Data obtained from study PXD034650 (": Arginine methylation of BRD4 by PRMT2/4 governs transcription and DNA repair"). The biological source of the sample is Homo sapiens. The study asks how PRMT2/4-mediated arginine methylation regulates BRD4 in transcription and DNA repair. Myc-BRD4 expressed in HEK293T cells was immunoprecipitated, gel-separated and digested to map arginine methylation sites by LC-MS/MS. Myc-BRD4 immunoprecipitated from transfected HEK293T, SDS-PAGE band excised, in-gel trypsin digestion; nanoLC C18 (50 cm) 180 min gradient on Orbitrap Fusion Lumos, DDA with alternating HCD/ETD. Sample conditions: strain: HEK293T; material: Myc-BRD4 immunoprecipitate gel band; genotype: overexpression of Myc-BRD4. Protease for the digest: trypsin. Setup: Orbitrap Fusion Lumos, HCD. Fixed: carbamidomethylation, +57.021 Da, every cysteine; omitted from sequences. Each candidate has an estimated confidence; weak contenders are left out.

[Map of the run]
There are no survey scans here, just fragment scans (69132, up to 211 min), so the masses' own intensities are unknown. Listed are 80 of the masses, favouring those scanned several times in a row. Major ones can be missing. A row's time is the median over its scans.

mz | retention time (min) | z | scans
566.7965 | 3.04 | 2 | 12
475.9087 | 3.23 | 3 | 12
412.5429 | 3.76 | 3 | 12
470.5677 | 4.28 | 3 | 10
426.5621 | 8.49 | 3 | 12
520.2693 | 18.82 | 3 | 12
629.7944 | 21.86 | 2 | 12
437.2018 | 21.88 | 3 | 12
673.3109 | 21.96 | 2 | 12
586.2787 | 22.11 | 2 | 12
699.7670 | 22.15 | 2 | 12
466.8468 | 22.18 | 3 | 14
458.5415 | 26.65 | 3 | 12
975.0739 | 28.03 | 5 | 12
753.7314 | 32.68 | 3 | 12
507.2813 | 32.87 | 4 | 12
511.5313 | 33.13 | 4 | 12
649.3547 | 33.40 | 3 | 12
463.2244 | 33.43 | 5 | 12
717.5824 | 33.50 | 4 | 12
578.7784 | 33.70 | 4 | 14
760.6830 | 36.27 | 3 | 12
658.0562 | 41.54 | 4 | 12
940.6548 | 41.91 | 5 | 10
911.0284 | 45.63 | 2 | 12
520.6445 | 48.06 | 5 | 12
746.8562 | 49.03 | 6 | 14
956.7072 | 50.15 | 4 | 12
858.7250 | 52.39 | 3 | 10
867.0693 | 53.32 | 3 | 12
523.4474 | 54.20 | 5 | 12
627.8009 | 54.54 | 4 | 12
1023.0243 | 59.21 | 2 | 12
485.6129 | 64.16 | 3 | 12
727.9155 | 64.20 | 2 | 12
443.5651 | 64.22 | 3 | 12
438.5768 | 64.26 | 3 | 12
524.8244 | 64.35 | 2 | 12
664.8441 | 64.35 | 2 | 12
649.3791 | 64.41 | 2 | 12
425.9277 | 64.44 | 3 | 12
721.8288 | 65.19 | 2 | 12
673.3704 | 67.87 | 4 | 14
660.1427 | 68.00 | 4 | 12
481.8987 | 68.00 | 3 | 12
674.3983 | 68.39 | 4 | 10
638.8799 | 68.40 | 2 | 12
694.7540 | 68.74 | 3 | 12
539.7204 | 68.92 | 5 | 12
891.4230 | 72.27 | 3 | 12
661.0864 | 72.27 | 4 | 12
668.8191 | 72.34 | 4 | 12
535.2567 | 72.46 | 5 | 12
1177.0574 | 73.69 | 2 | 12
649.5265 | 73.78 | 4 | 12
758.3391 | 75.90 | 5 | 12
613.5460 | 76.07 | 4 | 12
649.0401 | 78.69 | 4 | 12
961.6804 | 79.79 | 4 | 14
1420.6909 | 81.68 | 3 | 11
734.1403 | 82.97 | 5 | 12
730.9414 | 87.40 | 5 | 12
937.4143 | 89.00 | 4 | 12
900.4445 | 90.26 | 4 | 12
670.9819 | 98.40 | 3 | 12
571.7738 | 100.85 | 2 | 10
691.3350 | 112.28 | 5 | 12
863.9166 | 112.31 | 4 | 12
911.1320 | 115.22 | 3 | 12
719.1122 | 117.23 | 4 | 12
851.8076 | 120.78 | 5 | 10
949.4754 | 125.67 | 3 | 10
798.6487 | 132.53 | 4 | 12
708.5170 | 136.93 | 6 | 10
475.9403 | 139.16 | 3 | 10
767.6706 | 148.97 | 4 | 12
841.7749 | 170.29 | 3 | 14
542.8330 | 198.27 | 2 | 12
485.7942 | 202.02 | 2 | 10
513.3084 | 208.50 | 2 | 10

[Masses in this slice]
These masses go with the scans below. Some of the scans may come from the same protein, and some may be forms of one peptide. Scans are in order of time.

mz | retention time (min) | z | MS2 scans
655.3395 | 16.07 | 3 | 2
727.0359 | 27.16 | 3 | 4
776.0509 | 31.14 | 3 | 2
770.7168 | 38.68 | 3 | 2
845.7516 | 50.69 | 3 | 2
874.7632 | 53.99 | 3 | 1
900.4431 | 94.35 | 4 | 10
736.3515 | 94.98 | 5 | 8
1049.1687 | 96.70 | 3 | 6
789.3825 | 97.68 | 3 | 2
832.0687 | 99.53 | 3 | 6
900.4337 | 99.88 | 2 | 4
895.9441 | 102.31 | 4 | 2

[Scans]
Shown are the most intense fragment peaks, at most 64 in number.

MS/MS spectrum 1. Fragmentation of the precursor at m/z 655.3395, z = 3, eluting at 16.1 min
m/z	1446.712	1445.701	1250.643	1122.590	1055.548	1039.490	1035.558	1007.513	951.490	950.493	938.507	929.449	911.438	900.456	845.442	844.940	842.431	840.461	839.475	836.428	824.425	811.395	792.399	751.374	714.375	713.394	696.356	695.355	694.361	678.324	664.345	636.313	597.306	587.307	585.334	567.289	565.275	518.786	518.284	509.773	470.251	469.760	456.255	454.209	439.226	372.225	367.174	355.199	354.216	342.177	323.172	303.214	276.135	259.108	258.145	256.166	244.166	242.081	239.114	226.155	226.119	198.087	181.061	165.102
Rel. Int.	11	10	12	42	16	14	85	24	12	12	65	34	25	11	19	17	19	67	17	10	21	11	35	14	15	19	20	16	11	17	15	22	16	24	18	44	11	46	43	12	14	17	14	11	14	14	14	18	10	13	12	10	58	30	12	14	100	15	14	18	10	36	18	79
Peak labels: internal PQ at 226.119, y2-18 at 226.155, internal TH at 239.114, y2 at 244.166, b2-17 at 259.108, b2 at 276.135, internal PPQ at 323.172, internal QNV at 342.177, y3-18 at 354.216, y3-17 at 355.199, internal THQ at 367.174, y3 at 372.225, y8(2+) at 469.760, y9-17(2+) at 509.773, y9(2+) at 518.284, y9(2+) M+1 at 518.786, internal PPQQN at 565.275, internal PQQNV at 567.289, y5 at 585.334, internal PPQQNV at 664.345, y12(2+) at 694.361, y6 at 713.394, y7-17 at 824.425, y15-17(2+) at 836.428, y15(2+) at 844.940, y15(2+) M+1 at 845.442, b8-18 at 911.438, b8 at 929.449, y8 at 938.507, y9 at 1035.558, y10 at 1122.590, y11 at 1250.643
Suggested sequence: FQSLTHQSPPQQNVQPK
ID confidence: confident
Alternative assignments: none close
Protein: Bromodomain-containing protein 4 (BRD4, O60885)

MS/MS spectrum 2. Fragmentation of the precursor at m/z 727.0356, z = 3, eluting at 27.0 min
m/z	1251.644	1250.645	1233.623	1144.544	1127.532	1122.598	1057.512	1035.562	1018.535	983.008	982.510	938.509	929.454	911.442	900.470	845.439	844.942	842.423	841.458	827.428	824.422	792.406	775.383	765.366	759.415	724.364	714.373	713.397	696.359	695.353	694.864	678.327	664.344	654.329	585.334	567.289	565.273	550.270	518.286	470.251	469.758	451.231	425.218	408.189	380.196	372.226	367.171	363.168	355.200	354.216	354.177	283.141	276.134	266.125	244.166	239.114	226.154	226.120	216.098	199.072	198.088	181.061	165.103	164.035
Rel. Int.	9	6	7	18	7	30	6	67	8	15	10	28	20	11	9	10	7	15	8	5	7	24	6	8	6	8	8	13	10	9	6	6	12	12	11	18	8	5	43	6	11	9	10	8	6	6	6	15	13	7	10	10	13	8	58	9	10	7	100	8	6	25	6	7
Compared with scan 1, this peptide measures about 215.09 Da heavier. Recurring here: scan 1's y6, y8, y8(2+), y9, y9(2+), y10, y11 and y15(2+). Shifted by that mass: that scan's b8 to 1144.544 (b10 here).
Peak labels: b2-18 at 198.088, b2-17 at 199.072, b2 at 216.098, internal PQ at 226.120, y2-18 at 226.154, internal TH at 239.114, y2 at 244.166, internal HQ at 266.125, internal QF at 276.134, internal PQQ at 354.177, y3-18 at 354.216, y3-17 at 355.200, b3 at 363.168, internal THQ at 367.171, y3 at 372.226, internal PPQQ at 451.231, y8(2+) at 469.758, y9(2+) at 518.286, internal PPQQN at 565.273, internal PQQNV at 567.289, y5 at 585.334, internal PPQQNV at 664.344, internal PQQNVQ at 695.353, y6 at 713.397, y7-17 at 824.422, y7 at 841.458, y15(2+) at 844.942, y15(2+) M+1 at 845.439, b8-18 at 911.442, b8 at 929.454, y8 at 938.509, y17(2+) at 982.510, y17(2+) M+1 at 983.008, y9-17 at 1018.535, y9 at 1035.562, b9 at 1057.512, y10 at 1122.598, b10 at 1144.544, y11-17 at 1233.623, y11 at 1250.645
Suggested sequence: SQFQSLTHQSPPQQNVQPK
ID confidence: confident
Alternative assignments: none close
Protein: Bromodomain-containing protein 4 (BRD4, O60885)

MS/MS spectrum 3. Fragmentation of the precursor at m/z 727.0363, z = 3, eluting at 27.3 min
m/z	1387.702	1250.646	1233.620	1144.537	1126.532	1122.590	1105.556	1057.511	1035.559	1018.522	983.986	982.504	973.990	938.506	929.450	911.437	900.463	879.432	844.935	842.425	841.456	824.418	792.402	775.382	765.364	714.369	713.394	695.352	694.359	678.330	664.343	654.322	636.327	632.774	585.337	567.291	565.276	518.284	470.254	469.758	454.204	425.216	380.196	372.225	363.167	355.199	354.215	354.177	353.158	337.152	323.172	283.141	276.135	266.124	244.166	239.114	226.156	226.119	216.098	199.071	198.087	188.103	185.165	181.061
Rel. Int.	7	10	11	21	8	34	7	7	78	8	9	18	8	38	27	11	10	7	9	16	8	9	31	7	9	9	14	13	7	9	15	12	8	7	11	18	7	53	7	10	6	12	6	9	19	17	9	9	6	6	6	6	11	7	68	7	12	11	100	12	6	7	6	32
Same precursor as scan 2 and at about the same time. The peaks in common include that scan's y8, y8(2+), y9, y9(2+), y10, y11, y15(2+) and y17(2+).
Peak labels: a2 at 188.103, b2-18 at 198.087, b2-17 at 199.071, b2 at 216.098, internal PQ at 226.119, y2-18 at 226.156, internal TH at 239.114, y2 at 244.166, internal HQ at 266.124, internal QF at 276.135, internal PPQ at 323.172, internal HQS at 353.158, internal PQQ at 354.177, y3-18 at 354.215, y3-17 at 355.199, b3 at 363.167, y3 at 372.225, internal THQS at 454.204, y8(2+) at 469.758, y9(2+) at 518.284, internal PPQQN at 565.276, internal PQQNV at 567.291, y5 at 585.337, internal PPQQNV at 664.343, y12(2+) at 694.359, internal PQQNVQ at 695.352, y6 at 713.394, y7 at 841.456, y15(2+) at 844.935, y16-17(2+) at 900.463, b8-18 at 911.437, b8 at 929.450, y8 at 938.506, y17-17(2+) at 973.990, y17(2+) at 982.504, y9 at 1035.559, b9 at 1057.511, y10-17 at 1105.556, y10 at 1122.590, b10-18 at 1126.532, b10 at 1144.537, y11-17 at 1233.620, y11 at 1250.646, y12 at 1387.702
Suggested sequence: SQFQSLTHQSPPQQNVQPK
ID confidence: confident
Alternative assignments: none close
Protein: Bromodomain-containing protein 4 (BRD4, O60885)

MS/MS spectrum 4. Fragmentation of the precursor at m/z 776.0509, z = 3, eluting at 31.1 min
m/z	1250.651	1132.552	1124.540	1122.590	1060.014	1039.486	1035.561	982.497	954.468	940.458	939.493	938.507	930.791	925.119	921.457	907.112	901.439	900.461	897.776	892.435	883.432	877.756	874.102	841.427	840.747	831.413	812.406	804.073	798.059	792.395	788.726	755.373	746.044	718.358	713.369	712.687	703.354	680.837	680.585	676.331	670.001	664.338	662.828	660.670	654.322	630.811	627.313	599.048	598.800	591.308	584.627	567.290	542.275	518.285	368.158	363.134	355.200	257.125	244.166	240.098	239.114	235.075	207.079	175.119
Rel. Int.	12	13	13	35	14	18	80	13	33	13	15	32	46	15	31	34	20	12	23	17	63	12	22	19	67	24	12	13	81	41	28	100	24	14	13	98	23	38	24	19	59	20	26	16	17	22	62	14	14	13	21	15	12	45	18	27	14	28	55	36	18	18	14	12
Against scan 3, the neutral mass is about 147.04 Da heavier. Recurring here: that scan's y2, y8, y9, y9(2+), y10, y11 and y17(2+). Moved by the same mass: scan 3's b2 to 363.134 (b3 here).
Peak labels: a2 at 207.079, b2 at 235.075, y2 at 244.166, y3-17 at 355.200, b3 at 363.134, y9(2+) at 518.285, y16-17(2+) at 900.461, y8 at 938.507, y17(2+) at 982.497, y9 at 1035.561, y10 at 1122.590, y11 at 1250.651
Suggested sequence: M[Oxidation]SQFQSLTHQSPPQQNVQPK
ID confidence: fairly confident
Alternative assignments: none close
Protein: Bromodomain-containing protein 4 (BRD4, O60885)

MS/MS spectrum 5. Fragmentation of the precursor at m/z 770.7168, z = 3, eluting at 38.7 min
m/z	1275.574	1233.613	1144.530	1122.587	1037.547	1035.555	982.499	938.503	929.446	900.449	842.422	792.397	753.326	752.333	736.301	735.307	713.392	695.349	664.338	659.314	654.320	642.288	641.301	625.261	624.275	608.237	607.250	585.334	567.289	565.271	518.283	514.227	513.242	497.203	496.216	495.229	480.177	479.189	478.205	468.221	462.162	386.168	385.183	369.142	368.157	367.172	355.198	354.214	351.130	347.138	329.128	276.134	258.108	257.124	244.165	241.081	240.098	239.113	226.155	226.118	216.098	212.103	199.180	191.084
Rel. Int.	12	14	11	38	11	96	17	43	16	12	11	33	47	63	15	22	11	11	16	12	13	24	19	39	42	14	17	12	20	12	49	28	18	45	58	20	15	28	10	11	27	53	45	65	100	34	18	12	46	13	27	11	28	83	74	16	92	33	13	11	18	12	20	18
Compared with scan 4, the neutral mass is about 16.00 Da lighter. Recurring here: that scan's y2, y8, y9, y9(2+), y10 and y17(2+). Shifted by that mass: scan 4's b3 to 347.138.
Peak labels: a2 at 191.084, y2-18 at 226.155, y2 at 244.165, b3-18 at 329.128, b3 at 347.138, y3-18 at 354.214, y3-17 at 355.198, internal THQ at 367.172, internal PQQN at 468.221, y9(2+) at 518.283, internal PPQQN at 565.271, internal PQQNV at 567.289, y5 at 585.334, internal PPQQNV at 664.338, internal PQQNVQ at 695.349, y6 at 713.392, y16-17(2+) at 900.449, y8 at 938.503, y17(2+) at 982.499, y9 at 1035.555, y10 at 1122.587, y11-17 at 1233.613, b11 at 1275.574
Suggested sequence: MSQFQSLTHQSPPQQNVQPK
ID confidence: fairly confident
Alternative assignments: none close
Protein: Bromodomain-containing protein 4 (BRD4, O60885)

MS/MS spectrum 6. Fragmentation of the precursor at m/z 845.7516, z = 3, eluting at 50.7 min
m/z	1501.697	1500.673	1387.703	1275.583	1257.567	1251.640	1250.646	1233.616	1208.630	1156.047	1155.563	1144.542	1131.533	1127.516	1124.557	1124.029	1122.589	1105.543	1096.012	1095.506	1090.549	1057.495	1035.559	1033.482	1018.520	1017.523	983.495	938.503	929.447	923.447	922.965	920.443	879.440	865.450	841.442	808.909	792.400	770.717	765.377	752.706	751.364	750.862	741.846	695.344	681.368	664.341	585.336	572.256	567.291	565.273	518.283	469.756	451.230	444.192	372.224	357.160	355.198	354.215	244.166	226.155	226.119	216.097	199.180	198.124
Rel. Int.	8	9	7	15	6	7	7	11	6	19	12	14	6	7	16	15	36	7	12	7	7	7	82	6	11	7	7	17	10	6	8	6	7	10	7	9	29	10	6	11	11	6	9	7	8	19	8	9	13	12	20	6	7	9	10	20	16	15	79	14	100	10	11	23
Relative to scan 5, the neutral mass is about 225.10 Da heavier. The peaks in common include that scan's y2, y5, y8, y9, y9(2+) and y10. Shifted by that mass: scan 5's b3 to 572.256 (b5 here), b11 to 1500.673 (b13 here).
Peak labels: a2 at 198.124, internal SQ at 216.097, b2 at 226.119, y2-18 at 226.155, y2 at 244.166, y3-18 at 354.215, y3-17 at 355.198, b3 at 357.160, y3 at 372.224, b4 at 444.192, internal PPQQ at 451.230, y8(2+) at 469.756, y9(2+) at 518.283, internal PPQQN at 565.273, internal PQQNV at 567.291, b5 at 572.256, y5 at 585.336, internal PPQQNV at 664.341, internal PQQNVQ at 695.344, b13-18(2+) at 741.846, y20(3+) at 770.717, y7 at 841.442, y8 at 938.503, y9-17 at 1018.520, y9 at 1035.559, y10 at 1122.589, y20(2+) at 1155.563, y11-17 at 1233.616, y11 at 1250.646, y11 M+1 at 1251.640, y12 at 1387.703, b13 at 1500.673
Suggested sequence: PQMSQFQSLTHQSPPQQNVQPK
ID confidence: confident
Alternative assignments: none close
Protein: Bromodomain-containing protein 4 (BRD4, O60885)

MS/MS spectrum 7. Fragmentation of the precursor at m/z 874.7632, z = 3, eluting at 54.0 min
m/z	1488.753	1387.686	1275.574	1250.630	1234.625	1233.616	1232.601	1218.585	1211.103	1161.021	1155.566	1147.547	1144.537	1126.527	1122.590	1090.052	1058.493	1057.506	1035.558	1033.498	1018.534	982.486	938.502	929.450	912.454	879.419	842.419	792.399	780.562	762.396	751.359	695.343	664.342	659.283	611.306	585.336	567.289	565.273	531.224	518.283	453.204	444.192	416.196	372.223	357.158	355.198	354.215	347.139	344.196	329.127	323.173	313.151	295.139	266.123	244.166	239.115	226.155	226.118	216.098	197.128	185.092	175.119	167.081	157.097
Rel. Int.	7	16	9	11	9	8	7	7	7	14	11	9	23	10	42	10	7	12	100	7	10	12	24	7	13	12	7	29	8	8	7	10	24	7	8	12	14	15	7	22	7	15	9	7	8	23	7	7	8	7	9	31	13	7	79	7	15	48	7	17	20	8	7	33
Compared with scan 6, the neutral mass is about 87.03 Da heavier. Recurring here: that scan's y2, y3, y5, y8, y9, y9(2+), y10 and y20(2+). Moved by the same mass: that scan's b2 to 313.151 (b3 here), b3 to 444.192 (b4 here), b4 to 531.224 (b5 here), b5 to 659.283 (b6 here).
Peak labels: a2 at 157.097, b2-18 at 167.081, b2 at 185.092, internal SQ at 216.098, internal PQ at 226.118, y2-18 at 226.155, internal TH at 239.115, y2 at 244.166, internal HQ at 266.123, b3-18 at 295.139, b3 at 313.151, internal PPQ at 323.173, internal QMS-18 at 329.127, internal QMS at 347.139, y3-18 at 354.215, y3-17 at 355.198, internal PQM at 357.158, y3 at 372.223, a4 at 416.196, b4 at 444.192, y9(2+) at 518.283, b5 at 531.224, internal PPQQN at 565.273, internal PQQNV at 567.289, y5 at 585.336, b6 at 659.283, internal PPQQNV at 664.342, internal PQQNVQ at 695.343, y8 at 938.502, y9-17 at 1018.534, y9 at 1035.558, y19(2+) at 1090.052, y10 at 1122.590, y20(2+) at 1155.566, y11-17 at 1233.616, y11-17 M+1 at 1234.625, y13 at 1488.753
Suggested sequence: SPQMSQFQSLTHQSPPQQNVQPK
ID confidence: confident
Alternative assignments: none close
Protein: Bromodomain-containing protein 4 (BRD4, O60885)

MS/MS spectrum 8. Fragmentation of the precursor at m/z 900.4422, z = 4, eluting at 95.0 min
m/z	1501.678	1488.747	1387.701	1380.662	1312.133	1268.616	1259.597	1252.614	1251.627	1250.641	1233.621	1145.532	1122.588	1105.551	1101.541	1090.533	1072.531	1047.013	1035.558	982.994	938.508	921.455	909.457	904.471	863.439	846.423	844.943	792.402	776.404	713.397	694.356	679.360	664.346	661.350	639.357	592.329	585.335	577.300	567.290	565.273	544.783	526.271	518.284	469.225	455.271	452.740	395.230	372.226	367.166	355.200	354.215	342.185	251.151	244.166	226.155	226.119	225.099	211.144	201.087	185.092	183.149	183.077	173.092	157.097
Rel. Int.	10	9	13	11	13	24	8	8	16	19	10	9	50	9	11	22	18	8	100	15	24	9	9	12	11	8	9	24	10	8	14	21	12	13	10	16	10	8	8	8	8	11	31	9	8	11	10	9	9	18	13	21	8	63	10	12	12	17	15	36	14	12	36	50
Compared with scan 7, this peptide measures about 976.47 Da heavier. Shared peaks include scan 7's y2, y3, y5, y8, y9, y9(2+), y10 and y13.
Peak labels: internal PS-28 at 157.097, a2 at 173.092, b2-18 at 183.077, internal PL-28 at 183.149, internal PS at 185.092, b2 at 201.087, internal PL at 211.144, internal HS at 225.099, internal PQ at 226.119, y2-18 at 226.155, y2 at 244.166, internal IH at 251.151, internal PLM at 342.185, y3-18 at 354.215, y3-17 at 355.200, b4-18 at 367.166, y3 at 372.226, internal PSPL at 395.230, internal PLMI at 455.271, internal MIHS at 469.225, y9(2+) at 518.284, internal PSPLM at 526.271, internal PPQQN at 565.273, internal PQQNV at 567.290, b6-18 at 577.300, y5 at 585.335, internal PLMIH at 592.329, internal PSPLMI at 639.357, internal PPQQNV at 664.346, internal PLMIHS at 679.360, y12(2+) at 694.356, y6 at 713.397, y15(2+) at 844.943, y16(2+) at 909.457, y8 at 938.508, y17(2+) at 982.994, y9 at 1035.558, y18(2+) at 1047.013, y19(2+) at 1090.533, y10-17 at 1105.551, y10 at 1122.588, y11-17 at 1233.621, y11 at 1250.641, y22-18(2+) at 1259.597, y22(2+) at 1268.616, y23(2+) at 1312.133, y24(2+) at 1380.662, y12 at 1387.701, y13 at 1488.747
Suggested sequence: EAPSPLMIHSPQMSQFQ[Deamidated]SLTHQSPPQQNVQPK
ID confidence: fairly confident
Alternative assignments: none close
Protein: Bromodomain-containing protein 4 (BRD4, O60885)

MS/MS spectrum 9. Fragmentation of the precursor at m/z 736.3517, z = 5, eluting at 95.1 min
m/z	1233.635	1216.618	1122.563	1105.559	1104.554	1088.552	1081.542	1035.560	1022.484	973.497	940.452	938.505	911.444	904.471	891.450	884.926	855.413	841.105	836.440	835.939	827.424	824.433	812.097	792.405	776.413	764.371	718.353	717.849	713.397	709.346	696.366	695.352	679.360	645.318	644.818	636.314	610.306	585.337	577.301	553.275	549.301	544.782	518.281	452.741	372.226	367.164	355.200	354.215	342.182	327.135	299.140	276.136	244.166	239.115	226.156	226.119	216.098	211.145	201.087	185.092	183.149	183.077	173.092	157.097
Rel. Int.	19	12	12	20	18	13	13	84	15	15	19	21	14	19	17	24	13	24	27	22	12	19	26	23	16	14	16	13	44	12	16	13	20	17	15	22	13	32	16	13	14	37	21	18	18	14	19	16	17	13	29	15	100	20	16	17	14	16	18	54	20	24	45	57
Peak labels: internal PS-28 at 157.097, a2 at 173.092, b2-18 at 183.077, internal PL-28 at 183.149, internal PS at 185.092, b2 at 201.087, internal PL at 211.145, internal SQ at 216.098, internal PQ at 226.119, y2-18 at 226.156, internal TH at 239.115, y2 at 244.166, internal QF at 276.136, internal PLM at 342.182, y3-18 at 354.215, y3-17 at 355.200, b4-18 at 367.164, y3 at 372.226, y9(2+) at 518.281, b6-18 at 577.301, y5 at 585.337, b12-17(2+) at 636.314, b12(2+) at 644.818, b12(2+) M+1 at 645.318, internal PLMIHS at 679.360, internal PQQNVQ at 695.352, y6-17 at 696.366, y6 at 713.397, y7-17 at 824.433, y15-98(2+) at 835.939, y15-98(2+) M+1 at 836.440, y15(2+) at 884.926, y8 at 938.505, y16-17(2+) at 940.452, y17-98(2+) at 973.497, y17(2+) at 1022.484, y9 at 1035.560
Suggested sequence: EAPSPLMIHSPQMSQFQSLTHQS[Phospho]PPQQNVQPK
ID confidence: tentative
Alternative assignments: EAPSPLMIHSPQMSQFQS[Phospho]LTHQSPPQQNVQPK - doubtful; EAPSPLMIHSPQMSQFQSLT[Phospho]HQSPPQQNVQPK - doubtful
The site of the modification is ambiguous.
Protein: Bromodomain-containing protein 4 (BRD4, O60885)

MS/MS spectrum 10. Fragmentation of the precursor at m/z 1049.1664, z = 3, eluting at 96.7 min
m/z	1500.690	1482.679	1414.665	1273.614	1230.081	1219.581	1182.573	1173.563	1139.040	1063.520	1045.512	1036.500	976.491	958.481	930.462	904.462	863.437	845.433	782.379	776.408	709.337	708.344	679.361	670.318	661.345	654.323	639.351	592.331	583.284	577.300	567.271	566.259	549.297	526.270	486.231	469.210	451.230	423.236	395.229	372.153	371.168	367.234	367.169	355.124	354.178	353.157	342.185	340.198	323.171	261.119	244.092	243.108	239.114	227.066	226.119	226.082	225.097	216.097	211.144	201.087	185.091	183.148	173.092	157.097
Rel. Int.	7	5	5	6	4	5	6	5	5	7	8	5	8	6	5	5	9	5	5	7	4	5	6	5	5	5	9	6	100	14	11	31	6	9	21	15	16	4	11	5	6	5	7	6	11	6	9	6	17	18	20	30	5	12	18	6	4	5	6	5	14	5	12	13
Peak labels: internal PS-28 at 157.097, a2 at 173.092, internal PL-28 at 183.148, internal PS at 185.091, b2 at 201.087, internal PL at 211.144, internal SQ at 216.097, internal HS at 225.097, internal PQ at 226.119, internal TH at 239.114, y2-18 at 243.108, y2-17 at 244.092, y2 at 261.119, internal PPQ at 323.171, internal PLM at 342.185, internal HQS at 353.157, internal PQQ at 354.178, y3-18 at 371.168, y3-17 at 372.153, internal PSPL at 395.229, internal PPQQ at 451.230, y4 at 486.231, internal PSPLM at 526.270, y5-17 at 566.259, b6-18 at 577.300, y5 at 583.284, internal PLMIH at 592.331, internal PSPLMI at 639.351, y6 at 670.318, internal PLMIHS at 679.361, b7-18 at 708.344, b9-18 at 958.481, b9 at 976.491, b10-18 at 1045.512, b10 at 1063.520, y11-17 at 1219.581, b22-17(2+) at 1230.081
Suggested sequence: EAPSPLMIHSPQMSQFQSLTHQSPPQQN
ID confidence: fairly confident
Alternative assignments: none close
Protein: Bromodomain-containing protein 4 (BRD4, O60885)

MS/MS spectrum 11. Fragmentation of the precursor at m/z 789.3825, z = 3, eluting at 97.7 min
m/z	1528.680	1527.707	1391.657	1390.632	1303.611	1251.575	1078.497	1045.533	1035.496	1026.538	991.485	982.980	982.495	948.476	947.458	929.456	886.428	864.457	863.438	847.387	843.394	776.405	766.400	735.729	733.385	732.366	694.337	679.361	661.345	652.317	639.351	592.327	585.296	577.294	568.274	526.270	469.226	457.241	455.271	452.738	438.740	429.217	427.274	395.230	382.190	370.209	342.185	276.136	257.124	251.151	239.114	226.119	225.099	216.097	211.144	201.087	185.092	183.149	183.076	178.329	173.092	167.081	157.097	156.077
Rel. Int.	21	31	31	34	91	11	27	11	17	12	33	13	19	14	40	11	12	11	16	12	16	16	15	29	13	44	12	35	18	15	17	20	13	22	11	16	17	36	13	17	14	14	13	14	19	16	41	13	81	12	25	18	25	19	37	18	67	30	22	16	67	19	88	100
Peak labels: y1 at 156.077, internal PS-28 at 157.097, internal PS-18 at 167.081, a2 at 173.092, b2-18 at 183.076, internal PL-28 at 183.149, internal PS at 185.092, b2 at 201.087, internal PL at 211.144, internal SQ at 216.097, internal HS at 225.099, internal PQ at 226.119, y2-18 at 239.114, internal IH at 251.151, y2 at 257.124, internal QF at 276.136, internal PLM at 342.185, y3 at 370.209, internal MIH at 382.190, internal PSPL at 395.230, internal SPLM at 429.217, internal PLMI at 455.271, y4 at 457.241, internal MIHS at 469.226, internal PSPLM at 526.270, y5-17 at 568.274, b6-18 at 577.294, y5 at 585.296, internal PLMIH at 592.327, internal PSPLMI at 639.351, internal PLMIHS at 679.361, y6 at 732.366, y7-17 at 843.394, y8-18 at 929.456, y8 at 947.458, y17-17(2+) at 982.980, y17(2+) at 991.485, y9 at 1078.497, y11 at 1303.611, y12 at 1390.632, y13 at 1527.707
Suggested sequence: EAPSPLMIHSPQMSQFQSLTH
ID confidence: confident
Alternative assignments: none close
Protein: Bromodomain-containing protein 4 (BRD4, O60885)

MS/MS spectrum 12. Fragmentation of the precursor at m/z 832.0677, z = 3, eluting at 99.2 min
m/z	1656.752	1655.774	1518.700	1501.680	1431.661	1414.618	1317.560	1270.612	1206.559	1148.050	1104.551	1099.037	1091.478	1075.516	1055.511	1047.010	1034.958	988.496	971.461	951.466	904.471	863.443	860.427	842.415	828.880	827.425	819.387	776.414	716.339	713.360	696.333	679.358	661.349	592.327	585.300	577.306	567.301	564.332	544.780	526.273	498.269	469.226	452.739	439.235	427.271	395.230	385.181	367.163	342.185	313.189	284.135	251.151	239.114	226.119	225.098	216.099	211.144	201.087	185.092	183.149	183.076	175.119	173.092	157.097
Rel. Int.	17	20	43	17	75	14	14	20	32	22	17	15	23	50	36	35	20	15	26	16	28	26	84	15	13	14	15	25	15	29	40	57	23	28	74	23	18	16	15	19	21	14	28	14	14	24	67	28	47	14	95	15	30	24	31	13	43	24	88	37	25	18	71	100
Relative to scan 11, the neutral mass is about 128.06 Da heavier. Shared peaks include scan 11's b2. Moved by the same mass: that scan's y1 to 284.135 (y2 here), y2 to 385.181 (y3 here), y3 to 498.269 (y4 here), y4 to 585.300 (y5 here), y5 to 713.360 (y6 here).
Peak labels: internal PS-28 at 157.097, a2 at 173.092, b2-18 at 183.076, internal PL-28 at 183.149, internal PS at 185.092, b2 at 201.087, internal PL at 211.144, internal SQ at 216.099, internal HS at 225.098, internal PQ at 226.119, internal TH at 239.114, internal IH at 251.151, y2 at 284.135, internal PLM at 342.185, b4-18 at 367.163, y3 at 385.181, internal PSPL at 395.230, internal MIHS at 469.226, y4 at 498.269, internal PSPLM at 526.273, b6-18 at 577.306, y5 at 585.300, internal PLMIH at 592.327, internal PLMIHS at 679.358, y6-17 at 696.333, y6 at 713.360, y12(2+) at 716.339, y14-18(2+) at 819.387, y7-18 at 842.415, y7 at 860.427, y8-17 at 971.461, y8 at 988.496, b19(2+) at 1055.511, y9 at 1075.516, y19(2+) at 1099.037, y10 at 1206.559, y12 at 1431.661, y13-17 at 1501.680, y13 at 1518.700, y14 at 1655.774
Suggested sequence: EAPSPLMIHSPQMSQFQSLTHQ
ID confidence: confident
Alternative assignments: none close
Protein: Bromodomain-containing protein 4 (BRD4, O60885)

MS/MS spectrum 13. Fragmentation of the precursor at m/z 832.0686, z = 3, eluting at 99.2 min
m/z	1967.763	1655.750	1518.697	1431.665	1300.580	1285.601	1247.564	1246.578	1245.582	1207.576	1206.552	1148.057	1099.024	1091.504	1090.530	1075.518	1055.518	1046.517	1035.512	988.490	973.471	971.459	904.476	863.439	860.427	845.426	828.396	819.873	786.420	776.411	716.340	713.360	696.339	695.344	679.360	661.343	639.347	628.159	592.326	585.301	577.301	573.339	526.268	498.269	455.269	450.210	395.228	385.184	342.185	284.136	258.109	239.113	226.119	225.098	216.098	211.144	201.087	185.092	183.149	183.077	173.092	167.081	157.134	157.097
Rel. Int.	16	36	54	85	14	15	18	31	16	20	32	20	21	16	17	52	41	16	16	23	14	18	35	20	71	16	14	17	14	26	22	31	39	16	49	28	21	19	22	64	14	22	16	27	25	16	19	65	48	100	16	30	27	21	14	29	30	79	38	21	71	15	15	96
Same precursor as scan 12 and at about the same time. The peaks in common include that scan's y8, y9, y10, y12, y12(2+), y13, y14 and y19(2+).
Peak labels: internal PS-28 at 157.097, internal PS-18 at 167.081, a2 at 173.092, b2-18 at 183.077, internal PL-28 at 183.149, internal PS at 185.092, b2 at 201.087, internal PL at 211.144, internal SQ at 216.098, internal HS at 225.098, internal PQ at 226.119, internal TH at 239.113, y2 at 284.136, internal PLM at 342.185, y3 at 385.184, internal PSPL at 395.228, internal HSPQ at 450.210, internal PLMI at 455.269, y4 at 498.269, internal PSPLM at 526.268, b6-18 at 577.301, y5 at 585.301, internal PLMIH at 592.326, internal PLMIHS at 679.360, y6-18 at 695.344, y6-17 at 696.339, y6 at 713.360, y12(2+) at 716.340, y14-17(2+) at 819.873, y14(2+) at 828.396, y7 at 860.427, y8-17 at 971.459, y8 at 988.490, b19-18(2+) at 1046.517, b19(2+) at 1055.518, y9 at 1075.518, y19-17(2+) at 1090.530, y19(2+) at 1099.024, y10 at 1206.552, y12 at 1431.665, y13 at 1518.697, y14 at 1655.750
Suggested sequence: EAPSPLMIHSPQMSQFQSLTHQ
ID confidence: confident
Alternative assignments: none close
Protein: Bromodomain-containing protein 4 (BRD4, O60885)

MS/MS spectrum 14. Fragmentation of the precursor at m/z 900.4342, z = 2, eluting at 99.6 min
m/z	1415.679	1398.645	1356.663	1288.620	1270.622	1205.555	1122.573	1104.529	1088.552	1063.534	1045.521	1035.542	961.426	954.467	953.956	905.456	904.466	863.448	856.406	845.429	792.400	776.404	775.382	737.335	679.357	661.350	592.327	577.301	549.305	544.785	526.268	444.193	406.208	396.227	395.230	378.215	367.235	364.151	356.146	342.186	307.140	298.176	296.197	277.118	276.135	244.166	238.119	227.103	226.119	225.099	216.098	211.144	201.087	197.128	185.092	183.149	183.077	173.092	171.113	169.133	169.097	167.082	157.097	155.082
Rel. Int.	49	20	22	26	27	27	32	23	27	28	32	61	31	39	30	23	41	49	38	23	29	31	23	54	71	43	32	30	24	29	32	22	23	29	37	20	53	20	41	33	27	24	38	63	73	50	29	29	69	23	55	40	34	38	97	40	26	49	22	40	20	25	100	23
Against scan 11, this peptide measures about 566.27 Da lighter. The peaks in common include that scan's b2. Shifted by that mass: that scan's y11 to 737.335 (y6 here), y13 to 961.426 (y8 here).
Peak labels: a2 at 173.092, b2-18 at 183.077, b2 at 201.087, y2-18 at 276.135, y2-17 at 277.118, internal SPL at 298.176, internal PLM at 342.186, y3-17 at 364.151, internal PSPL at 395.230, internal SPQM at 444.193, b6-18 at 577.301, y6 at 737.335, y8 at 961.426, a10 at 1035.542, b10-18 at 1045.521, b10 at 1063.534, y10 at 1205.555, b12-18 at 1270.622, y12-17 at 1398.645, y12 at 1415.679
Suggested sequence: EAPSPLMIHSPQMSQF
ID confidence: fairly confident
Alternative assignments: none close
Protein: Bromodomain-containing protein 4 (BRD4, O60885)

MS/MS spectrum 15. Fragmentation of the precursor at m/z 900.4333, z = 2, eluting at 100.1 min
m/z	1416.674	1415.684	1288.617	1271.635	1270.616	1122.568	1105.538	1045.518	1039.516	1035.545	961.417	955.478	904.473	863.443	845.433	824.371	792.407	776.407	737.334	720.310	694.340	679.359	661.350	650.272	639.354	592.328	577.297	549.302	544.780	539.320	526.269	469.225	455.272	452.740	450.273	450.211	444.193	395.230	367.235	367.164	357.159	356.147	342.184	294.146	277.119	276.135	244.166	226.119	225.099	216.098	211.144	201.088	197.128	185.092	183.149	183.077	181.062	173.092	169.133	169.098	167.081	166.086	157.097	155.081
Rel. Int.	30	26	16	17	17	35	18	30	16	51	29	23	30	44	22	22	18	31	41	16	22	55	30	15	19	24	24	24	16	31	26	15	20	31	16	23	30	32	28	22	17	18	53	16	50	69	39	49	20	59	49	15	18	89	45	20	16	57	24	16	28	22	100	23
Same precursor as scan 14 and at about the same time. Recurring here: that scan's b2, y6, y8 and y12.
Peak labels: y1 at 166.086, a2 at 173.092, b2-18 at 183.077, b2 at 201.088, y2-18 at 276.135, y2-17 at 277.119, y2 at 294.146, internal PLM at 342.184, internal PQM at 357.159, b4-18 at 367.164, internal PSPL at 395.230, internal SPQM at 444.193, internal HSPQ at 450.211, internal PLMI at 455.272, internal MIHS at 469.225, internal PSPLM at 526.269, b6-18 at 577.297, internal PLMIH at 592.328, internal PSPLMI at 639.354, internal PLMIHS at 679.359, y6-17 at 720.310, y6 at 737.334, y7 at 824.371, y8 at 961.417, b10-18 at 1045.518, b12-18 at 1270.616, b12 at 1288.617, y12 at 1415.684
Suggested sequence: EAPSPLMIHSPQMSQF
ID confidence: fairly confident
Alternative assignments: none close
Protein: Bromodomain-containing protein 4 (BRD4, O60885)

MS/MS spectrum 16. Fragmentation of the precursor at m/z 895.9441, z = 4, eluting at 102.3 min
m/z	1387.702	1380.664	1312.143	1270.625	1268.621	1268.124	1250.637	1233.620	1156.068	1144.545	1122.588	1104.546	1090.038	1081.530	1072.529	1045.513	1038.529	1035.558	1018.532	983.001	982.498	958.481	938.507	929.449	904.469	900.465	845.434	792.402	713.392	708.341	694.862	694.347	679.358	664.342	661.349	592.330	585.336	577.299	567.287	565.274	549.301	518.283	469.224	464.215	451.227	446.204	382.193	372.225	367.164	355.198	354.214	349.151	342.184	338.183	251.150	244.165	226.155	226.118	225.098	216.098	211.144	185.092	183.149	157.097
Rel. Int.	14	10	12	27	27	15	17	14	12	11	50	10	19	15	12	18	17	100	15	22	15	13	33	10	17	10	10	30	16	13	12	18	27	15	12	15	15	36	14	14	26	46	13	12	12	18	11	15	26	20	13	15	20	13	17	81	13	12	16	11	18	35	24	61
Peak labels: none made
Suggested sequence: not identified

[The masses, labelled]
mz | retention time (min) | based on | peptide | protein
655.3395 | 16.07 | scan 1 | FQSLTHQSPPQQNVQPK | BRD4
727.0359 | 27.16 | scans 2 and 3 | SQFQSLTHQSPPQQNVQPK | BRD4
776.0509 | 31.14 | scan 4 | M[Oxidation]SQFQSLTHQSPPQQNVQPK | BRD4
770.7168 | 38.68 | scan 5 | MSQFQSLTHQSPPQQNVQPK | BRD4
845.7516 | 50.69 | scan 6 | PQMSQFQSLTHQSPPQQNVQPK | BRD4
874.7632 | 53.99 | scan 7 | SPQMSQFQSLTHQSPPQQNVQPK | BRD4
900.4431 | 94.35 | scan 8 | EAPSPLMIHSPQMSQFQ[Deamidated]SLTHQSPPQQNVQPK | BRD4
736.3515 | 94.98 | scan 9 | EAPSPLMIHSPQMSQFQSLTHQS[Phospho]PPQQNVQPK (site uncertain) | BRD4
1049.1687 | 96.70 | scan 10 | EAPSPLMIHSPQMSQFQSLTHQSPPQQN | BRD4
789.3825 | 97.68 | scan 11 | EAPSPLMIHSPQMSQFQSLTH | BRD4
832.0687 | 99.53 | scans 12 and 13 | EAPSPLMIHSPQMSQFQSLTHQ | BRD4
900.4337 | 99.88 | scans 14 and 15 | EAPSPLMIHSPQMSQF | BRD4
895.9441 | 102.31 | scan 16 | not assigned | -

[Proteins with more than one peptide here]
- Scans 1, 2, 3, 4, 5, 6, 7, 8, 9, 10, 11, 12, 13, 14 and 15: 10 peptides of Bromodomain-containing protein 4 (BRD4, O60885). These scans cover residues 1061-1092 of its 1362 residues.